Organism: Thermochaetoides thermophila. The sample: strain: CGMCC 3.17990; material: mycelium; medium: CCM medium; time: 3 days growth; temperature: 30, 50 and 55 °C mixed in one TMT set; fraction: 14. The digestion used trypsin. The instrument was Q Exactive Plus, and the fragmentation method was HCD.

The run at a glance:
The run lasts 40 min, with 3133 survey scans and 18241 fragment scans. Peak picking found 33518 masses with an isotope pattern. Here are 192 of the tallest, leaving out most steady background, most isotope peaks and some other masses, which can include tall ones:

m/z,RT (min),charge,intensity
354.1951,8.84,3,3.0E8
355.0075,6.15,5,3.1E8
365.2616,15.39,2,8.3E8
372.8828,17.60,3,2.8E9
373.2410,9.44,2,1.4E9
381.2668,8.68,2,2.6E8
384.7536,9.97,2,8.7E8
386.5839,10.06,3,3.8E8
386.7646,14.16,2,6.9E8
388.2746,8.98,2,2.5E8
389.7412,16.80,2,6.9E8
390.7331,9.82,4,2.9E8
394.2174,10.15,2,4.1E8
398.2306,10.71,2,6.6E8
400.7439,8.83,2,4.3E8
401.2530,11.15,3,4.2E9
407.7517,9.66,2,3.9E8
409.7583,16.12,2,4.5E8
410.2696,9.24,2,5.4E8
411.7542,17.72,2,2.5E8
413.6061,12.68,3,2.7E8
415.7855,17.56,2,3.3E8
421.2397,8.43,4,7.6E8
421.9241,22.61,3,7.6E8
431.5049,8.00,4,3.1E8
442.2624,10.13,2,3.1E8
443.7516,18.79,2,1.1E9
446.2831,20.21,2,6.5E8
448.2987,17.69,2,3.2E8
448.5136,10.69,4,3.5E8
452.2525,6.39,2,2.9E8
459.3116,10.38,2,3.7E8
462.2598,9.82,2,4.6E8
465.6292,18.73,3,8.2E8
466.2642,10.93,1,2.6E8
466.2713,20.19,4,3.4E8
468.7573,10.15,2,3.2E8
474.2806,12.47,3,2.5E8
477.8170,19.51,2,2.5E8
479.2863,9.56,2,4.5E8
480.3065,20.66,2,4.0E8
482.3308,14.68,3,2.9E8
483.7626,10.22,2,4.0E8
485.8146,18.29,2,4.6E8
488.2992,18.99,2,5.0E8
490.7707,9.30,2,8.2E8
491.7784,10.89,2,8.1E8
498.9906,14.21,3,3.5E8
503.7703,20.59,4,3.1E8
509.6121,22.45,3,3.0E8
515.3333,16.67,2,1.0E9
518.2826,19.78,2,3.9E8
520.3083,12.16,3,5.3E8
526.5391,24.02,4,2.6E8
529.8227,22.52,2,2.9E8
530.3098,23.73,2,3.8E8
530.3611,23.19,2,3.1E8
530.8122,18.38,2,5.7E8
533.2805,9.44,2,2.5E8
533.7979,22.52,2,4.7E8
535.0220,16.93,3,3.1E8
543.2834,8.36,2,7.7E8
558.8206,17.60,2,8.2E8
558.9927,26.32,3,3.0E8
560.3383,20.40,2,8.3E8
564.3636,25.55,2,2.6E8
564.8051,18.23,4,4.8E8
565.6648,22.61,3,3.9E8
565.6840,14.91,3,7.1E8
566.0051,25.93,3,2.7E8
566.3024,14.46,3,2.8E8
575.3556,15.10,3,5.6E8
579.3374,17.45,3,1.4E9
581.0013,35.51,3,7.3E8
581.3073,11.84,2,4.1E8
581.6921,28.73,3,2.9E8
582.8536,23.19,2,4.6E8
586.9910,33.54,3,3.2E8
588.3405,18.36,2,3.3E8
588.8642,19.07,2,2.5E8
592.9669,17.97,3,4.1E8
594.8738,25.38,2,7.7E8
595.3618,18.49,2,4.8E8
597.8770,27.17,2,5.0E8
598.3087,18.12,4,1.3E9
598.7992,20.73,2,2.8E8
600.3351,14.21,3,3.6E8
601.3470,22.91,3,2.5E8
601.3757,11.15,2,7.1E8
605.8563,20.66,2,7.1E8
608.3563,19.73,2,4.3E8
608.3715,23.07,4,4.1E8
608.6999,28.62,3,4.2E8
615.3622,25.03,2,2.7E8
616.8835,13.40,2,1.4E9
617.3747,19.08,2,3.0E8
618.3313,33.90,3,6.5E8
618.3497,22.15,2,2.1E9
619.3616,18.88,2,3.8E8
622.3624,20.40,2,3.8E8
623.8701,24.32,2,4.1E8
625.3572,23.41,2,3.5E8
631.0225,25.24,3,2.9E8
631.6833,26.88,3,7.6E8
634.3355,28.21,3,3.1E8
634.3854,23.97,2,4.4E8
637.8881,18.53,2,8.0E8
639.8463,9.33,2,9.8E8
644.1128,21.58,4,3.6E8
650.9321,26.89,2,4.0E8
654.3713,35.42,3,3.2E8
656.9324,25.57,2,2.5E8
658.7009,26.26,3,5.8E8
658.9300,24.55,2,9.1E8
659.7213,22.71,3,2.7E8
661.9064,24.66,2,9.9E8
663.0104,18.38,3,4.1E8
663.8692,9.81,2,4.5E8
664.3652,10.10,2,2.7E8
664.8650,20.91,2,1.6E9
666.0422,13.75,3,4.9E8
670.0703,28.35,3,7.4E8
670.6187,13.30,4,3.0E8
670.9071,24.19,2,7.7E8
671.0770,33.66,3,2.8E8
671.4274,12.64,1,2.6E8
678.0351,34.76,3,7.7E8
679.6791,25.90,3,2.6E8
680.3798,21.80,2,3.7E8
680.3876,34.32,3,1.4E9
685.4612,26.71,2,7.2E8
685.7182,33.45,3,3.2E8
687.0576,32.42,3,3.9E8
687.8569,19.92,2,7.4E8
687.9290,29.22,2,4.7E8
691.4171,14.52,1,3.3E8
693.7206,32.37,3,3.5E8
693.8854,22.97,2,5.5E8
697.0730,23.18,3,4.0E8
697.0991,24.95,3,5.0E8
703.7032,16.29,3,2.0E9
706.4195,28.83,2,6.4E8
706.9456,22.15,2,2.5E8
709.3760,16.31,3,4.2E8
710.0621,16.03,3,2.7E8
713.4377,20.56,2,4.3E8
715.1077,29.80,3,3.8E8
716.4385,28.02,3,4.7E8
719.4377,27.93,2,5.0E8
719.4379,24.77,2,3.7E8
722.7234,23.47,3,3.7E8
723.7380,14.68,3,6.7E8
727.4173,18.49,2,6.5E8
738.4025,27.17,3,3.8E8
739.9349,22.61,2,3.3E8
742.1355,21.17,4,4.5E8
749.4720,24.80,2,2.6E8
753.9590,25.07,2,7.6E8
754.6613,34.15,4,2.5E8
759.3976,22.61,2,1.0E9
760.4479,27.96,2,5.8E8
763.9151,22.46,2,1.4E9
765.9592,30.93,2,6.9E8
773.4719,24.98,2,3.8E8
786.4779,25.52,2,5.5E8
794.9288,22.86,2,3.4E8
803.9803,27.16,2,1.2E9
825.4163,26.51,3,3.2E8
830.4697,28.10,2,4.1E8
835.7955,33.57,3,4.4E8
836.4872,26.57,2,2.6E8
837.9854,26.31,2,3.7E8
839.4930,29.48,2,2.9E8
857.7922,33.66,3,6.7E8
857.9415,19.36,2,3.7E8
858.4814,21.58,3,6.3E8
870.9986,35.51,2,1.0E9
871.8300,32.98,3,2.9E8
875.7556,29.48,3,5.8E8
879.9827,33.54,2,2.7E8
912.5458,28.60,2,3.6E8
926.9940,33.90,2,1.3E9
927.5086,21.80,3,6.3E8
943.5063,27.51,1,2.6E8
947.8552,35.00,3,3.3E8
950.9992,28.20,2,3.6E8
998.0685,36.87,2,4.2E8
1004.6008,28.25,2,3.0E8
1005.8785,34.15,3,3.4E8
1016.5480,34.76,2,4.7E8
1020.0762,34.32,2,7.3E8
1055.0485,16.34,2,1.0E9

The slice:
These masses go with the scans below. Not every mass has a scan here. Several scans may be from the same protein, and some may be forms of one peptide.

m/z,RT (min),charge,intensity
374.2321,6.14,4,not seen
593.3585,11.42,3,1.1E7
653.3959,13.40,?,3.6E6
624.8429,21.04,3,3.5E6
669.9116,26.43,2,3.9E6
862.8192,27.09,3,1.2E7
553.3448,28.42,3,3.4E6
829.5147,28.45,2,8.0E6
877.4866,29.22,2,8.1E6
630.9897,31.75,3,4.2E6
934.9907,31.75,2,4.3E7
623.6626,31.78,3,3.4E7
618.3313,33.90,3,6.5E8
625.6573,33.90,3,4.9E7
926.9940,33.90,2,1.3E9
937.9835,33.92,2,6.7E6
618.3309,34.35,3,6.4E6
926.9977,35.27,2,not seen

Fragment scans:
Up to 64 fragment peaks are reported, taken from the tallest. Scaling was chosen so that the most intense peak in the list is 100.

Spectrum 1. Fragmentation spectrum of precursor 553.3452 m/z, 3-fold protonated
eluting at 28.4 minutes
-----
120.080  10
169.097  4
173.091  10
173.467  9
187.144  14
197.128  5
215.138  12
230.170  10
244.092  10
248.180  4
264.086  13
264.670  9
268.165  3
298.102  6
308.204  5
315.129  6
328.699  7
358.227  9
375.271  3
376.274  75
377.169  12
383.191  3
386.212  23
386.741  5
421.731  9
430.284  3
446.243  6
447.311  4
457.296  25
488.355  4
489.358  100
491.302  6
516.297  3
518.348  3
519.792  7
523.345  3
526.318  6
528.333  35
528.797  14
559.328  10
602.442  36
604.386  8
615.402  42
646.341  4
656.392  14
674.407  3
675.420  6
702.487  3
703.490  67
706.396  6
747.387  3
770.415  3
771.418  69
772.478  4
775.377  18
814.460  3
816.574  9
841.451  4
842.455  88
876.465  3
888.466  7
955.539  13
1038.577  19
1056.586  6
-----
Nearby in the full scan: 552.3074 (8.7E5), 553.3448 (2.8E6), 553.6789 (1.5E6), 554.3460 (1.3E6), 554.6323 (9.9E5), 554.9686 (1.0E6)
Rank 1: [TMT6plex]-QVAQDAITLLK[TMT6plex] (high)
Protein: beta-glucosidase (CTHT_0065450, G0SG87, Chaetomium thermophilum)
Peak assignments:
m/z 376.274: y1
m/z 489.358: y2
m/z 602.442: y3
m/z 703.490: y4
m/z 816.574: y5
m/z 358.227: b1
m/z 457.296: b2
m/z 528.333: b3
m/z 656.392: b4
m/z 771.418: b5
m/z 842.455: b6
m/z 955.539: b7
m/z 1056.586: b8
m/z 1038.577: b8-18
m/z 814.460: a6
m/z 187.144: int IT-28
m/z 197.128: int IT-18
m/z 215.138: int IT
m/z 244.092: int QD
m/z 315.129: int AQD
m/z 230.170: intact tag
Apparently also in the isolation window: [TMT6plex]-TWEEIPALDK[TMT6plex], 3+, precursor 553.98. Ions: y2 491.302, y3 604.386, b3 646.341, y4 675.420, y5 772.478, b4 775.377, b5 888.466

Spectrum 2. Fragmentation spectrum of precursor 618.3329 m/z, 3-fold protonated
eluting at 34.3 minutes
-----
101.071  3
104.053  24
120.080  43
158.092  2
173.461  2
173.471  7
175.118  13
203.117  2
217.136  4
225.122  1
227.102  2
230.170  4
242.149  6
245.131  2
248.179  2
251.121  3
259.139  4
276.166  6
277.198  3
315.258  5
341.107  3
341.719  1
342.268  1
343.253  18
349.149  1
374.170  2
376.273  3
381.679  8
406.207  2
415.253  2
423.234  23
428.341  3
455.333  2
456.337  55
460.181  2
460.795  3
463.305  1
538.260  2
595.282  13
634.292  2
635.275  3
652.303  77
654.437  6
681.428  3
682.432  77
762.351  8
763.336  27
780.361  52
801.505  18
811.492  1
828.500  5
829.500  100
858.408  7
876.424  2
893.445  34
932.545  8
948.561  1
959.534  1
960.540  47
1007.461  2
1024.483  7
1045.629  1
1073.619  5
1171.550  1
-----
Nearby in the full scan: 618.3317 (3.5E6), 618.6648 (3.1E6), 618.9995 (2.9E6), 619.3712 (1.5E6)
Rank 1: [TMT6plex]-IIPEFMLQGGDFTR (high)
Protein: Peptidyl-prolyl cis-trans isomerase (CTHT_0055370, G0SBZ8, Chaetomium thermophilum)
Peak assignments:
m/z 175.118: y1
m/z 276.166: y2
m/z 423.234: y3
m/z 538.260: y4
m/z 595.282: y5
m/z 652.303: y6
m/z 780.361: y7
m/z 893.445: y8
m/z 1024.483: y9
m/z 1171.550: y10
m/z 343.253: b1
m/z 456.337: b2
m/z 682.432: b4
m/z 829.500: b5
m/z 960.540: b6
m/z 1073.619: b7
m/z 158.092: y1-17
m/z 259.139: y2-17
m/z 406.207: y3-17
m/z 203.117: y3-18^2+
m/z 634.292: y6-18
m/z 635.275: y6-17
m/z 762.351: y7-18
m/z 763.336: y7-17
m/z 381.679: y7-18^2+
m/z 876.424: y8-17
m/z 1007.461: y9-17
m/z 811.492: b5-18
m/z 315.258: a1
m/z 428.341: a2
m/z 654.437: a4
m/z 801.505: a5
m/z 932.545: a6
m/z 1045.629: a7
m/z 217.136: int ML-28
m/z 227.102: int PE
m/z 242.149: int LQ
m/z 245.131: int ML
m/z 374.170: int PEF
m/z 101.071: immonium Q
m/z 104.053: immonium M
m/z 120.080: immonium F
m/z 230.170: intact tag

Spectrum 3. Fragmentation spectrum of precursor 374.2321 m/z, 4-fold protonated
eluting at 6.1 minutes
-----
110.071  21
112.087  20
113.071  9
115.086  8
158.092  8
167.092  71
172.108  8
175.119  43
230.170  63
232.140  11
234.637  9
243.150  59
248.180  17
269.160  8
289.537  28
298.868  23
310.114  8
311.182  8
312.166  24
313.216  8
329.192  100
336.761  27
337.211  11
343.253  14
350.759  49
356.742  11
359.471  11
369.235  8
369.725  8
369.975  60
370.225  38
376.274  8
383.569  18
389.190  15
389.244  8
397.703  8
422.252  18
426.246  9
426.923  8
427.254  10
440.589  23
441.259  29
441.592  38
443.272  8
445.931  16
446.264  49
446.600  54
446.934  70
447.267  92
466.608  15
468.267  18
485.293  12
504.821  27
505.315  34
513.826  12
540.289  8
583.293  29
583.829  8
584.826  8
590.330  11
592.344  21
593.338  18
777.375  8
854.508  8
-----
Rank 1: [TMT6plex]-LK[TMT6plex]H[Carbamidomethyl]DRPGR (fairly high)
Protein: Peptidyl-prolyl cis-trans isomerase (CTHT_0055370, G0SBZ8, Chaetomium thermophilum)
Peak assignments:
m/z 175.119: y1
m/z 232.140: y2
m/z 329.192: y3
m/z 485.293: y4
m/z 243.150: y4^2+
m/z 397.703: y6^2+
m/z 343.253: b1
m/z 350.759: b2^2+
m/z 298.868: b3^3+
m/z 505.315: b4^2+
m/z 337.211: b4^3+
m/z 389.244: b5^3+
m/z 158.092: y1-17
m/z 311.182: y3-18
m/z 312.166: y3-17
m/z 468.267: y4-17
m/z 234.637: y4-17^2+
m/z 583.293: y5-17
m/z 777.375: y6-17
m/z 389.190: y6-17^2+
m/z 369.725: prec-18^4+
m/z 369.975: prec-17^4+
m/z 110.071: immonium H
m/z 112.087: immonium R-17
m/z 230.170: intact tag
m/z 370.225: prec-17^4+ 13C

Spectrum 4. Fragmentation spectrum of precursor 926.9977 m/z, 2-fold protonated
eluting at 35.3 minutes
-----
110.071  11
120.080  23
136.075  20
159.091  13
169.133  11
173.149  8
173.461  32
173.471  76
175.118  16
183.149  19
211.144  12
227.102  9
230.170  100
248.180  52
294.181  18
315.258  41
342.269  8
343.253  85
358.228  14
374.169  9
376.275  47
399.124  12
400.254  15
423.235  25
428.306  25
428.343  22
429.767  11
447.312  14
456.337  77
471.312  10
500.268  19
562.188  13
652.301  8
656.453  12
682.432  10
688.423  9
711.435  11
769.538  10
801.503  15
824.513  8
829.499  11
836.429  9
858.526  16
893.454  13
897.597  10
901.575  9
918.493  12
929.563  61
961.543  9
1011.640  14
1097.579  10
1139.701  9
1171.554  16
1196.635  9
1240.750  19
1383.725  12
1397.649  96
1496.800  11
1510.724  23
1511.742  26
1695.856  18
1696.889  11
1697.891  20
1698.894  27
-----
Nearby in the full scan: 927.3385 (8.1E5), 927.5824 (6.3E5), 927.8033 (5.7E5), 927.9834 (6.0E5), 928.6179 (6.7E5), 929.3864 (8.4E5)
The same neutral mass as scan 2, in a different charge state. Recurring here: scan 2's b1, b2, b4, b5, y1, y3, y6 and y10.
Rank 1: [TMT6plex]-IIPEFMLQGGDFTR (fairly high)
Protein: Peptidyl-prolyl cis-trans isomerase (CTHT_0055370, G0SBZ8, Chaetomium thermophilum)
Peak assignments:
m/z 175.118: y1
m/z 423.235: y3
m/z 652.301: y6
m/z 1171.554: y10
m/z 1397.649: y12
m/z 1510.724: y13
m/z 343.253: b1
m/z 456.337: b2
m/z 682.432: b4
m/z 829.499: b5
m/z 315.258: a1
m/z 428.343: a2
m/z 801.503: a5
m/z 374.169: int PEF
m/z 120.080: immonium F
m/z 230.170: intact tag

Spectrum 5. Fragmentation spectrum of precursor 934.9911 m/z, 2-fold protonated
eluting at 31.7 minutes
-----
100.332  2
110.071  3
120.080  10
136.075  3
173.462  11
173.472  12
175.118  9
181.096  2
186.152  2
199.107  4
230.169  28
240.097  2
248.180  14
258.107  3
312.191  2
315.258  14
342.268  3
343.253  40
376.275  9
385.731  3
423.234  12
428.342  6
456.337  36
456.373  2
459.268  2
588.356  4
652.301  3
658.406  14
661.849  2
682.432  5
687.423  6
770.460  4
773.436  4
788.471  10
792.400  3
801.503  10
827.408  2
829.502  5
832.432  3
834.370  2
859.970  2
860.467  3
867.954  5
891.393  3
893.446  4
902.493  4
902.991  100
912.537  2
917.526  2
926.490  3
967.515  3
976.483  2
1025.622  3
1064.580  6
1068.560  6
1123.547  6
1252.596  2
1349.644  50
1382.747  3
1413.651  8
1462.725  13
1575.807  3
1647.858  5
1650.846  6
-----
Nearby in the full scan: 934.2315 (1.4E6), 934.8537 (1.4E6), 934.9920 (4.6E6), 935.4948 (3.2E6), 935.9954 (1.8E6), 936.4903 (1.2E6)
Relative to scan 4, this peptide measures about 15.99 Da heavier. Recurring here: that scan's b1, b2, b4, b5, y1, y3 and y6. Moved by the same mass: scan 4's y12 to 1413.651.
Rank 1: [TMT6plex]-IIPEFM[Oxidation]LQGGDFTR (high)
Protein: Peptidyl-prolyl cis-trans isomerase (CTHT_0055370, G0SBZ8, Chaetomium thermophilum)
Peak assignments:
m/z 175.118: y1
m/z 423.234: y3
m/z 652.301: y6
m/z 893.446: y8
m/z 1413.651: y12
m/z 343.253: b1
m/z 456.337: b2
m/z 682.432: b4
m/z 829.502: b5
m/z 976.483: y9-64
m/z 1123.547: y10-64
m/z 1252.596: y11-64
m/z 1349.644: y12-64
m/z 1462.725: y13-64
m/z 912.537: b6-64
m/z 1025.622: b7-64
m/z 1382.747: b11-64
m/z 1575.807: b12-18
m/z 315.258: a1
m/z 428.342: a2
m/z 801.503: a5
m/z 902.991: prec-64^2+
m/z 120.080: immonium F
m/z 230.169: intact tag

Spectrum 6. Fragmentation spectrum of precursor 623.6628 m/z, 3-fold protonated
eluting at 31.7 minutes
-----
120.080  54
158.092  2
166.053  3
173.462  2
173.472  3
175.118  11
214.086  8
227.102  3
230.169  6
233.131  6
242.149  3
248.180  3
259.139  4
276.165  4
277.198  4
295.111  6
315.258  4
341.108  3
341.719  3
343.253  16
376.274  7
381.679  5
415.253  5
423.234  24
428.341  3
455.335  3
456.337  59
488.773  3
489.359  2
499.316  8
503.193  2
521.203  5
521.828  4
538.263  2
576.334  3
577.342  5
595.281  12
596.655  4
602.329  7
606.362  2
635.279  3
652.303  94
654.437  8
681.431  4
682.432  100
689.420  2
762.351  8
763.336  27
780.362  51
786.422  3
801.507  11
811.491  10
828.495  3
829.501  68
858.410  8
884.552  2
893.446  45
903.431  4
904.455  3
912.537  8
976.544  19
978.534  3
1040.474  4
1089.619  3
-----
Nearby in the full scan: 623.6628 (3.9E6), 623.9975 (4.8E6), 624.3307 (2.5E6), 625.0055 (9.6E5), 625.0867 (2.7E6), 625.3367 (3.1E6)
The same neutral mass as scan 5, at another charge and at about the same time. Recurring here: that scan's b1, b2, b4, b5, y1, y3, y6 and y8.
Rank 1: [TMT6plex]-IIPEFM[Oxidation]LQGGDFTR (high)
Protein: Peptidyl-prolyl cis-trans isomerase (CTHT_0055370, G0SBZ8, Chaetomium thermophilum)
Peak assignments:
m/z 175.118: y1
m/z 276.165: y2
m/z 423.234: y3
m/z 538.263: y4
m/z 595.281: y5
m/z 652.303: y6
m/z 780.362: y7
m/z 893.446: y8
m/z 1040.474: y9
m/z 343.253: b1
m/z 456.337: b2
m/z 682.432: b4
m/z 829.501: b5
m/z 976.544: b6
m/z 1089.619: b7
m/z 158.092: y1-17
m/z 259.139: y2-17
m/z 635.279: y6-17
m/z 762.351: y7-18
m/z 763.336: y7-17
m/z 381.679: y7-18^2+
m/z 811.491: b5-18
m/z 912.537: b6-64
m/z 315.258: a1
m/z 428.341: a2
m/z 654.437: a4
m/z 801.507: a5
m/z 602.329: prec-64^3+
m/z 227.102: int PE
m/z 242.149: int LQ
m/z 295.111: int FM[Oxidation]
m/z 521.203: int PEFM[Oxidation]
m/z 120.080: immonium F
m/z 230.169: intact tag

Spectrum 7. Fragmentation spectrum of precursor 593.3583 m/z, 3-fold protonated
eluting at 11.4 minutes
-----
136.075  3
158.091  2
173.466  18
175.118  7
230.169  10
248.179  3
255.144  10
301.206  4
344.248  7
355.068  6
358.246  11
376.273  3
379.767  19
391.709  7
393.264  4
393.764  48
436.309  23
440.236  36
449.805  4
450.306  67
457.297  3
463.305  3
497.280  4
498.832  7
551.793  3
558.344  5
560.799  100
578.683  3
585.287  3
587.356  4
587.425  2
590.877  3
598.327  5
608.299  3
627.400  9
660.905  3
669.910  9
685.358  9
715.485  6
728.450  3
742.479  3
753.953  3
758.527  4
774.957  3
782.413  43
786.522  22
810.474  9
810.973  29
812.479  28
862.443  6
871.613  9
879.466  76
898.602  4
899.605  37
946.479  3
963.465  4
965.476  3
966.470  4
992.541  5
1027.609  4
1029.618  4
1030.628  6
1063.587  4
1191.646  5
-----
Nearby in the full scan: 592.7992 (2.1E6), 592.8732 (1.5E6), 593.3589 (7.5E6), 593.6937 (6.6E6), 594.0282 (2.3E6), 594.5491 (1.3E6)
Rank 1: [TMT6plex]-K[TMT6plex]GAALPPSTGPAPR (high)
Protein: Putative microtubule binding protein (CTHT_0022150, G0S410, Chaetomium thermophilum)
Peak assignments:
m/z 175.118: y1
m/z 497.280: y5
m/z 598.327: y6
m/z 685.358: y7
m/z 782.413: y8
m/z 391.709: y8^2+
m/z 879.466: y9
m/z 440.236: y9^2+
m/z 992.541: y10
m/z 1063.587: y11
m/z 1191.646: y13
m/z 587.425: b1
m/z 715.485: b3
m/z 358.246: b3^2+
m/z 786.522: b4
m/z 393.764: b4^2+
m/z 899.605: b5
m/z 450.306: b5^2+
m/z 498.832: b6^2+
m/z 590.877: b8^2+
m/z 669.910: b10^2+
m/z 753.953: b12^2+
m/z 158.091: y1-17
m/z 255.144: y2-17
m/z 862.443: y9-17
m/z 660.905: b10-18^2+
m/z 758.527: a4
m/z 871.613: a5
m/z 587.356: prec-18^3+
m/z 230.169: intact tag
Apparently also in the isolation window: [TMT6plex]-AGVTPGPK[TMT6plex], 2+, precursor 592.87. Ions: y1 376.273, b3 457.297, b4 558.344, y4 627.400, y5 728.450

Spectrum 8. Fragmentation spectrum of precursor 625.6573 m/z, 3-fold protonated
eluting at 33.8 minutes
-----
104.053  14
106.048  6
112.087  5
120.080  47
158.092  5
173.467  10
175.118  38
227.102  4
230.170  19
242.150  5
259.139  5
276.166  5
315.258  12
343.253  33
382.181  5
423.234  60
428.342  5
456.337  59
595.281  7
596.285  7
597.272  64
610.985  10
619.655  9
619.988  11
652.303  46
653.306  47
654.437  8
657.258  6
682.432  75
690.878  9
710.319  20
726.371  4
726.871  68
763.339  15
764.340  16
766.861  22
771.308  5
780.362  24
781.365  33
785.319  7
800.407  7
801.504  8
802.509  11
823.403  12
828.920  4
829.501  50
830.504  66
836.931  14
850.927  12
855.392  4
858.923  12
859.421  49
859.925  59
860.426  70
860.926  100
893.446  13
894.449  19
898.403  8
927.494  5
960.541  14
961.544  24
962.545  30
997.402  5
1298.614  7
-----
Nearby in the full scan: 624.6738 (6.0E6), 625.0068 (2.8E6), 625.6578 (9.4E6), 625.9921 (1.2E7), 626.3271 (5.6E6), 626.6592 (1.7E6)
Rank 1: no confident match

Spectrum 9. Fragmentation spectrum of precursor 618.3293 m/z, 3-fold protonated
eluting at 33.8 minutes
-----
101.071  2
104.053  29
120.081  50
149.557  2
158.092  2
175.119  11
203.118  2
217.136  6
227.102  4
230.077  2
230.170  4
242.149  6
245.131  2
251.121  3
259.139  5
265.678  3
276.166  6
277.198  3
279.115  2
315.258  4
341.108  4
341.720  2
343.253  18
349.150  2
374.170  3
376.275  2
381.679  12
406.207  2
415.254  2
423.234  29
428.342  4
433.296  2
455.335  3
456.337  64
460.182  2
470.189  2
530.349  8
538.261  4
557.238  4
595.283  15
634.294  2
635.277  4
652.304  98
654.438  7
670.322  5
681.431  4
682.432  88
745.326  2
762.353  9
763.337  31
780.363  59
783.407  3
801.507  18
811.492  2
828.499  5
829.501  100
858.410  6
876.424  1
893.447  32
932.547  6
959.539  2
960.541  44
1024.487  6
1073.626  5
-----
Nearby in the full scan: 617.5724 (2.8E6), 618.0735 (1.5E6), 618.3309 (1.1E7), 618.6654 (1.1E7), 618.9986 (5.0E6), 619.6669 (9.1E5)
Same precursor as scan 2. Shared peaks include that scan's y2, y3, y4, y5, y6, y7, y8 and y9.
Rank 1: [TMT6plex]-IIPEFMLQGGDFTR (high)
Protein: Peptidyl-prolyl cis-trans isomerase (CTHT_0055370, G0SBZ8, Chaetomium thermophilum)
Peak assignments:
m/z 175.119: y1
m/z 276.166: y2
m/z 423.234: y3
m/z 538.261: y4
m/z 595.283: y5
m/z 652.304: y6
m/z 780.363: y7
m/z 893.447: y8
m/z 1024.487: y9
m/z 343.253: b1
m/z 456.337: b2
m/z 682.432: b4
m/z 829.501: b5
m/z 960.541: b6
m/z 1073.626: b7
m/z 158.092: y1-17
m/z 259.139: y2-17
m/z 406.207: y3-17
m/z 203.118: y3-18^2+
m/z 634.294: y6-18
m/z 635.277: y6-17
m/z 762.353: y7-18
m/z 763.337: y7-17
m/z 381.679: y7-18^2+
m/z 876.424: y8-17
m/z 811.492: b5-18
m/z 315.258: a1
m/z 428.342: a2
m/z 654.438: a4
m/z 801.507: a5
m/z 932.547: a6
m/z 217.136: int ML-28
m/z 227.102: int PE
m/z 230.077: int GGD
m/z 242.149: int LQ
m/z 245.131: int ML
m/z 251.121: int FM-28
m/z 279.115: int FM
m/z 374.170: int PEF
m/z 101.071: immonium Q
m/z 104.053: immonium M
m/z 120.081: immonium F
m/z 230.170: intact tag

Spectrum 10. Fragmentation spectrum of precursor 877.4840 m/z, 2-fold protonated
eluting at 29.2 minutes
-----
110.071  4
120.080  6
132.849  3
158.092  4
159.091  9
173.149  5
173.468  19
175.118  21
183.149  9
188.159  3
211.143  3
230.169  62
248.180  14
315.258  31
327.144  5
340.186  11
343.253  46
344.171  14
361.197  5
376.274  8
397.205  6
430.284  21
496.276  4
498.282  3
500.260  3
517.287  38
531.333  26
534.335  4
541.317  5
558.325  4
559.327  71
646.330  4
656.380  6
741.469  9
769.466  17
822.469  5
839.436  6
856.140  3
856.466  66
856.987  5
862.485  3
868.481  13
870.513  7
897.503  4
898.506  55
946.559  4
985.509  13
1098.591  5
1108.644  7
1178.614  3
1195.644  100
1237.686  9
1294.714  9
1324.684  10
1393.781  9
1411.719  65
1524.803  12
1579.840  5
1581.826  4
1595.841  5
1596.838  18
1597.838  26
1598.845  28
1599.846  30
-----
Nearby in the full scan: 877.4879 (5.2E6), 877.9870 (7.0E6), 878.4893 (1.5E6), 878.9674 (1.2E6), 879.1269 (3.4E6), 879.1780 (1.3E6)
Rank 1: [TMT6plex]-ISEPIEPIEGVWR (high)
Protein: Ribosomal RNA-processing protein 42 (CTHT_0002870, G0RZG4, Chaetomium thermophilum)
Peak assignments:
m/z 175.118: y1
m/z 361.197: y2
m/z 517.287: y4
m/z 646.330: y5
m/z 856.466: y7
m/z 985.509: y8
m/z 1098.591: y9
m/z 1195.644: y10
m/z 1324.684: y11
m/z 1411.719: y12
m/z 343.253: b1
m/z 430.284: b2
m/z 559.327: b3
m/z 656.380: b4
m/z 769.466: b5
m/z 898.506: b6
m/z 1108.644: b8
m/z 1237.686: b9
m/z 1294.714: b10
m/z 1393.781: b11
m/z 1579.840: b12
m/z 158.092: y1-17
m/z 344.171: y2-17
m/z 500.260: y4-17
m/z 839.436: y7-17
m/z 1178.614: y10-17
m/z 541.317: b3-18
m/z 315.258: a1
m/z 531.333: a3
m/z 741.469: a5
m/z 870.513: a6
m/z 868.481: prec-18^2+
m/z 183.149: int PI-28
m/z 211.143: int PI
m/z 340.186: int EPI
m/z 397.205: int PIEG
m/z 496.276: int PIEGV
m/z 159.091: immonium W
m/z 230.169: intact tag

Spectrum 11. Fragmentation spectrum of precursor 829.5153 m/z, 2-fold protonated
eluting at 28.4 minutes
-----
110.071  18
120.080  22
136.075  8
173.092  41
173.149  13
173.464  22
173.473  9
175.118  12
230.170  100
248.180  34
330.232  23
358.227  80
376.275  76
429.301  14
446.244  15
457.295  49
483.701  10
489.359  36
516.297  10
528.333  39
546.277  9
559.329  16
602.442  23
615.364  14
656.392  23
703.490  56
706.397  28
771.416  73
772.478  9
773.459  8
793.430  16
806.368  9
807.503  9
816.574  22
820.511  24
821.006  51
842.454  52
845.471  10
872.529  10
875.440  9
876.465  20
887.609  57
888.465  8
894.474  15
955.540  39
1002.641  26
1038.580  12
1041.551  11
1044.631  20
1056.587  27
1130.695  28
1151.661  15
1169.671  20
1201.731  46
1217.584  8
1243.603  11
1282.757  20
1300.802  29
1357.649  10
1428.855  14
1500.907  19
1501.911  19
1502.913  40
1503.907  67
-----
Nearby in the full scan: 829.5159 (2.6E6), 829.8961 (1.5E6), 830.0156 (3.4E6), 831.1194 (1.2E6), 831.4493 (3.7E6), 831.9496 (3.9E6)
Same neutral mass as scan 1, in a different charge state and at about the same time. Recurring here: scan 1's b6, b7, b8, y1, y2, y3, y4 and y5.
Rank 1: [TMT6plex]-QVAQDAITLLK[TMT6plex] (high)
Protein: beta-glucosidase (CTHT_0065450, G0SG87, Chaetomium thermophilum)
Peak assignments:
m/z 376.275: y1
m/z 489.359: y2
m/z 602.442: y3
m/z 703.490: y4
m/z 816.574: y5
m/z 887.609: y6
m/z 1002.641: y7
m/z 1130.695: y8
m/z 1201.731: y9
m/z 1300.802: y10
m/z 358.227: b1
m/z 457.295: b2
m/z 528.333: b3
m/z 656.392: b4
m/z 771.416: b5
m/z 842.454: b6
m/z 955.540: b7
m/z 1056.587: b8
m/z 1169.671: b9
m/z 1282.757: b10
m/z 1038.580: b8-18
m/z 1151.661: b9-18
m/z 330.232: a1
m/z 429.301: a2
m/z 820.511: prec-18^2+
m/z 821.006: prec-17^2+
m/z 230.170: intact tag

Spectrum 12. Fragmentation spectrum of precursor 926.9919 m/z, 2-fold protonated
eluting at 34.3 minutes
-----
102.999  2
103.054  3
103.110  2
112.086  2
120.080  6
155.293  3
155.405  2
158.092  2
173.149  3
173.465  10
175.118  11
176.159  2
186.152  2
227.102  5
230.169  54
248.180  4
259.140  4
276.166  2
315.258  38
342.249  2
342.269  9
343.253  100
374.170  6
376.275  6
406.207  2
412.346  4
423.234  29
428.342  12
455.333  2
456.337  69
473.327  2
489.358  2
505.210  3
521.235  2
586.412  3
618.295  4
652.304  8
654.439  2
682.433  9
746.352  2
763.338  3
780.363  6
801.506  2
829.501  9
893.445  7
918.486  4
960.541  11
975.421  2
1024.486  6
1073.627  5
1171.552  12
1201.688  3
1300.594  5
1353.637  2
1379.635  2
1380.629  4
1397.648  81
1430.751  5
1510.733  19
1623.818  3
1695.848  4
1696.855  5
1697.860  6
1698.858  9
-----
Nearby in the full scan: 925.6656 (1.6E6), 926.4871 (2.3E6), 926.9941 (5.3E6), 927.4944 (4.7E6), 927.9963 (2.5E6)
The same neutral mass as scan 9, at another charge. The peaks in common include that scan's b7, y1, y2, y3, y6, y7, y8 and y9.
Rank 1: [TMT6plex]-IIPEFMLQGGDFTR (high)
Protein: Peptidyl-prolyl cis-trans isomerase (CTHT_0055370, G0SBZ8, Chaetomium thermophilum)
Peak assignments:
m/z 175.118: y1
m/z 276.166: y2
m/z 423.234: y3
m/z 652.304: y6
m/z 780.363: y7
m/z 893.445: y8
m/z 1024.486: y9
m/z 1171.552: y10
m/z 1300.594: y11
m/z 1397.648: y12
m/z 1510.733: y13
m/z 343.253: b1
m/z 456.337: b2
m/z 682.433: b4
m/z 829.501: b5
m/z 960.541: b6
m/z 1073.627: b7
m/z 1201.688: b8
m/z 1430.751: b11
m/z 158.092: y1-17
m/z 259.140: y2-17
m/z 406.207: y3-17
m/z 521.235: y4-17
m/z 763.338: y7-17
m/z 1379.635: y12-18
m/z 1380.629: y12-17
m/z 315.258: a1
m/z 428.342: a2
m/z 654.439: a4
m/z 801.506: a5
m/z 918.486: prec-17^2+
m/z 227.102: int PE
m/z 374.170: int PEF
m/z 505.210: int PEFM
m/z 618.295: int PEFML
m/z 746.352: int PEFMLQ
m/z 112.086: immonium R-17
m/z 120.080: immonium F
m/z 230.169: intact tag

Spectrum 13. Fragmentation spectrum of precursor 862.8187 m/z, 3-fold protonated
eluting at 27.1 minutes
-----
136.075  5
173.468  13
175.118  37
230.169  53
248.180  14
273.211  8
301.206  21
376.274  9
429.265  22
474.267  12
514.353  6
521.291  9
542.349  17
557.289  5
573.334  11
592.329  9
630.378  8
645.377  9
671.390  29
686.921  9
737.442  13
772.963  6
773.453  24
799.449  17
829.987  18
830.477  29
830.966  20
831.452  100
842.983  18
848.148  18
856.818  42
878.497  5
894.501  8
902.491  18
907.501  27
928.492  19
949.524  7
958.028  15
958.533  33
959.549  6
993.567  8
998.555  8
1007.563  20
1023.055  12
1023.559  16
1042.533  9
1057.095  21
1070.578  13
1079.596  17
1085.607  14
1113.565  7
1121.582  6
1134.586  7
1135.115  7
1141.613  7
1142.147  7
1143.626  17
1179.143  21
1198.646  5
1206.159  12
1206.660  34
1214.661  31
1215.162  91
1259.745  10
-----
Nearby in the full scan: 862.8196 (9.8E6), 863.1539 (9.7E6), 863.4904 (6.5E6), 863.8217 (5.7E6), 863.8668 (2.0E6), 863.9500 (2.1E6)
Rank 1: [TMT6plex]-AQLEQENATLK[TMT6plex]ETVVGLER (high)
Protein: Putative microtubule binding protein (CTHT_0022150, G0S410, Chaetomium thermophilum)
Peak assignments:
m/z 175.118: y1
m/z 474.267: y4
m/z 573.334: y5
m/z 773.453: y7
m/z 902.491: y8
m/z 1259.745: y9
m/z 630.378: y9^2+
m/z 686.921: y10^2+
m/z 737.442: y11^2+
m/z 772.963: y12^2+
m/z 829.987: y13^2+
m/z 894.501: y14^2+
m/z 958.533: y15^2+
m/z 1023.055: y16^2+
m/z 1079.596: y17^2+
m/z 1143.626: y18^2+
m/z 301.206: b1
m/z 429.265: b2
m/z 542.349: b3
m/z 671.390: b4
m/z 799.449: b5
m/z 928.492: b6
m/z 1042.533: b7
m/z 1113.565: b8
m/z 842.983: b11^2+
m/z 907.501: b12^2+
m/z 958.028: b13^2+
m/z 1007.563: b14^2+
m/z 1057.095: b15^2+
m/z 1085.607: b16^2+
m/z 1142.147: b17^2+
m/z 1206.660: b18^2+
m/z 1135.115: y18-17^2+
m/z 998.555: b14-18^2+
m/z 273.211: a1
m/z 514.353: a3
m/z 856.818: prec-18^3+
m/z 230.169: intact tag
m/z 1023.559: y16^2+ 13C

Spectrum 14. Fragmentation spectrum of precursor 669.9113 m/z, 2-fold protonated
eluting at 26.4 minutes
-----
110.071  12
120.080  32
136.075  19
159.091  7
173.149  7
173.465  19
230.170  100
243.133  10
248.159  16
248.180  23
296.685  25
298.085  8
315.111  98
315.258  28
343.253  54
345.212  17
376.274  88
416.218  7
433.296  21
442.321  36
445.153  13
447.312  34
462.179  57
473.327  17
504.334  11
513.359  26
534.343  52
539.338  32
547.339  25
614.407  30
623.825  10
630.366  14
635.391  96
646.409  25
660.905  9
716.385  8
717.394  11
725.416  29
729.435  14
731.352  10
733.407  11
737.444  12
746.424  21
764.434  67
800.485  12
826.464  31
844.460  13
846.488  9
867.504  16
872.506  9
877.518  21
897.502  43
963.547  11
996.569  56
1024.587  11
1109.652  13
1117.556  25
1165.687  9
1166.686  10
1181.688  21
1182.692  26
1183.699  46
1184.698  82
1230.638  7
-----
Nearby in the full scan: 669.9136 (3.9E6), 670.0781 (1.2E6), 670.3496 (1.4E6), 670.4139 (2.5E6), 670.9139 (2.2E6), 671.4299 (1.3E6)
Rank 1: [TMT6plex]-IVATWYK[TMT6plex] (high)
Protein: beta-glucosidase (CTHT_0065450, G0SG87, Chaetomium thermophilum)
Peak assignments:
m/z 376.274: y1
m/z 539.338: y2
m/z 725.416: y3
m/z 826.464: y4
m/z 897.502: y5
m/z 996.569: y6
m/z 343.253: b1
m/z 442.321: b2
m/z 513.359: b3
m/z 614.407: b4
m/z 800.485: b5
m/z 963.547: b6
m/z 315.258: a1
m/z 660.905: prec-18^2+
m/z 136.075: immonium Y
m/z 159.091: immonium W
m/z 230.170: intact tag

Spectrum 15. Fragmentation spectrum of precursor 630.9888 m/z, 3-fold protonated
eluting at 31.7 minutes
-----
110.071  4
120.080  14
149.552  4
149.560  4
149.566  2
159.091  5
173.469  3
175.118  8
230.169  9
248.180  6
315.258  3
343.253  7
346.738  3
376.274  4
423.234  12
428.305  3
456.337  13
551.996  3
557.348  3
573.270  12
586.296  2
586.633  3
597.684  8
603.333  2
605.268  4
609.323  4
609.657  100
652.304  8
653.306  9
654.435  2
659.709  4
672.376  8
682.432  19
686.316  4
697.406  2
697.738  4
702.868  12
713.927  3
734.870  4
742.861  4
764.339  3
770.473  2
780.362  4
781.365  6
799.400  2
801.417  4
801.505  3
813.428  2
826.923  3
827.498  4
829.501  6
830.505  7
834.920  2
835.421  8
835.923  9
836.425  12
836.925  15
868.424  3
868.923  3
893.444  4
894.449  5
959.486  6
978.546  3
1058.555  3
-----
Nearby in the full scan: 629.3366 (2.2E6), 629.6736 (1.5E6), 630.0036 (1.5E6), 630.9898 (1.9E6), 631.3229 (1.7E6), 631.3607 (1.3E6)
Rank 1: unidentified

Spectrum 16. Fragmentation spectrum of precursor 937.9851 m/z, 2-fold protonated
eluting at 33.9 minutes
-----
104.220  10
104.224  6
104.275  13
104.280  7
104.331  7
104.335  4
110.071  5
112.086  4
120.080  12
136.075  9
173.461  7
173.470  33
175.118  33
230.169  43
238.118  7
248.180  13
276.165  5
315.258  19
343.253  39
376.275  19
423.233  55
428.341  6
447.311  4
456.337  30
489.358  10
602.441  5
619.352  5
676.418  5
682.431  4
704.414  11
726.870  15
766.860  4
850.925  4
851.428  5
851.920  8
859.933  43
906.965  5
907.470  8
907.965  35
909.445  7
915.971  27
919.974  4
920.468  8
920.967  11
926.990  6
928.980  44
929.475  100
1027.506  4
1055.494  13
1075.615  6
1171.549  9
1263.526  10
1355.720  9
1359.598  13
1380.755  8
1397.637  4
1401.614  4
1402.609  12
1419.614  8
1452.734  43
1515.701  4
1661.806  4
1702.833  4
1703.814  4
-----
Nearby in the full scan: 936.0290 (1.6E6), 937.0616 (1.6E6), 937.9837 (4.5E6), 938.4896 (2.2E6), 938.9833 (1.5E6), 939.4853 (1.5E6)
Rank 1: [TMT6plex]-IIPEFMLQGGDFTR + a sodium ion in place of a proton (+21.982 Da) (site open) (low)
Protein: Peptidyl-prolyl cis-trans isomerase (CTHT_0055370, G0SBZ8, Chaetomium thermophilum), if the peptide is right
Peak assignments:
m/z 175.118: y1
m/z 276.165: y2
m/z 423.233: y3
m/z 1171.549: y10
m/z 766.860: y13^2+
m/z 343.253: b1
m/z 456.337: b2
m/z 704.414: b4
m/z 1452.734: b11
m/z 1401.614: y12-18
m/z 1402.609: y12-17
m/z 315.258: a1
m/z 428.341: a2
m/z 676.418: a4
m/z 928.980: prec-18^2+
m/z 929.475: prec-17^2+
m/z 112.086: immonium R-17
m/z 120.080: immonium F
m/z 230.169: intact tag

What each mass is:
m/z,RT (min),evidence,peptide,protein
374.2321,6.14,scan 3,[TMT6plex]-LK[TMT6plex]H[Carbamidomethyl]DRPGR,Peptidyl-prolyl cis-trans isomerase (G0SBZ8)
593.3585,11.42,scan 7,[TMT6plex]-K[TMT6plex]GAALPPSTGPAPR,Putative microtubule binding protein (G0S410)
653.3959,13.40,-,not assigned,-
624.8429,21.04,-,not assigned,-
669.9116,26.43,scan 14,[TMT6plex]-IVATWYK[TMT6plex],beta-glucosidase (G0SG87)
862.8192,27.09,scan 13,[TMT6plex]-AQLEQENATLK[TMT6plex]ETVVGLER,Putative microtubule binding protein (G0S410)
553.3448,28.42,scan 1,[TMT6plex]-QVAQDAITLLK[TMT6plex],beta-glucosidase (G0SG87)
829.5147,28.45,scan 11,[TMT6plex]-QVAQDAITLLK[TMT6plex],beta-glucosidase (G0SG87)
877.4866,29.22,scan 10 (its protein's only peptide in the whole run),[TMT6plex]-ISEPIEPIEGVWR,Ribosomal RNA-processing protein 42 (G0RZG4) (rests on one peptide)
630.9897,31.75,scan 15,not assigned,-
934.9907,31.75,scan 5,[TMT6plex]-IIPEFM[Oxidation]LQGGDFTR,Peptidyl-prolyl cis-trans isomerase (G0SBZ8)
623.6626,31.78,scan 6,[TMT6plex]-IIPEFM[Oxidation]LQGGDFTR,Peptidyl-prolyl cis-trans isomerase (G0SBZ8)
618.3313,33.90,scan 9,[TMT6plex]-IIPEFMLQGGDFTR,Peptidyl-prolyl cis-trans isomerase (G0SBZ8)
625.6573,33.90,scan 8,not assigned,-
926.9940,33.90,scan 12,[TMT6plex]-IIPEFMLQGGDFTR,Peptidyl-prolyl cis-trans isomerase (G0SBZ8)
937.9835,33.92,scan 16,"[TMT6plex]-IIPEFMLQGGDFTR plus a sodium ion in place of a proton (+21.982 Da), site not determined (only a guess)","Peptidyl-prolyl cis-trans isomerase (G0SBZ8), if the peptide is right"
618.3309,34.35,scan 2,[TMT6plex]-IIPEFMLQGGDFTR,Peptidyl-prolyl cis-trans isomerase (G0SBZ8)
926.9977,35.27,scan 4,[TMT6plex]-IIPEFMLQGGDFTR,Peptidyl-prolyl cis-trans isomerase (G0SBZ8)

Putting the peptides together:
- Scans 1, 11 and 14: 2 peptides of beta-glucosidase (CTHT_0065450, G0SG87, Chaetomium thermophilum). These scans cover residues 310-316 and 367-377 of its 847 residues.
- Scans 2, 3, 4, 5, 6, 9 and 12: 2 peptides of Peptidyl-prolyl cis-trans isomerase (CTHT_0055370, G0SBZ8, Chaetomium thermophilum). These scans cover residues 117-130 and 151-158 of its 230 residues. Scan 16 may belong here too.
- Scans 7 and 13: 2 peptides of Putative microtubule binding protein (CTHT_0022150, G0S410, Chaetomium thermophilum). These scans cover residues 118-131 and 174-192 of its 255 residues.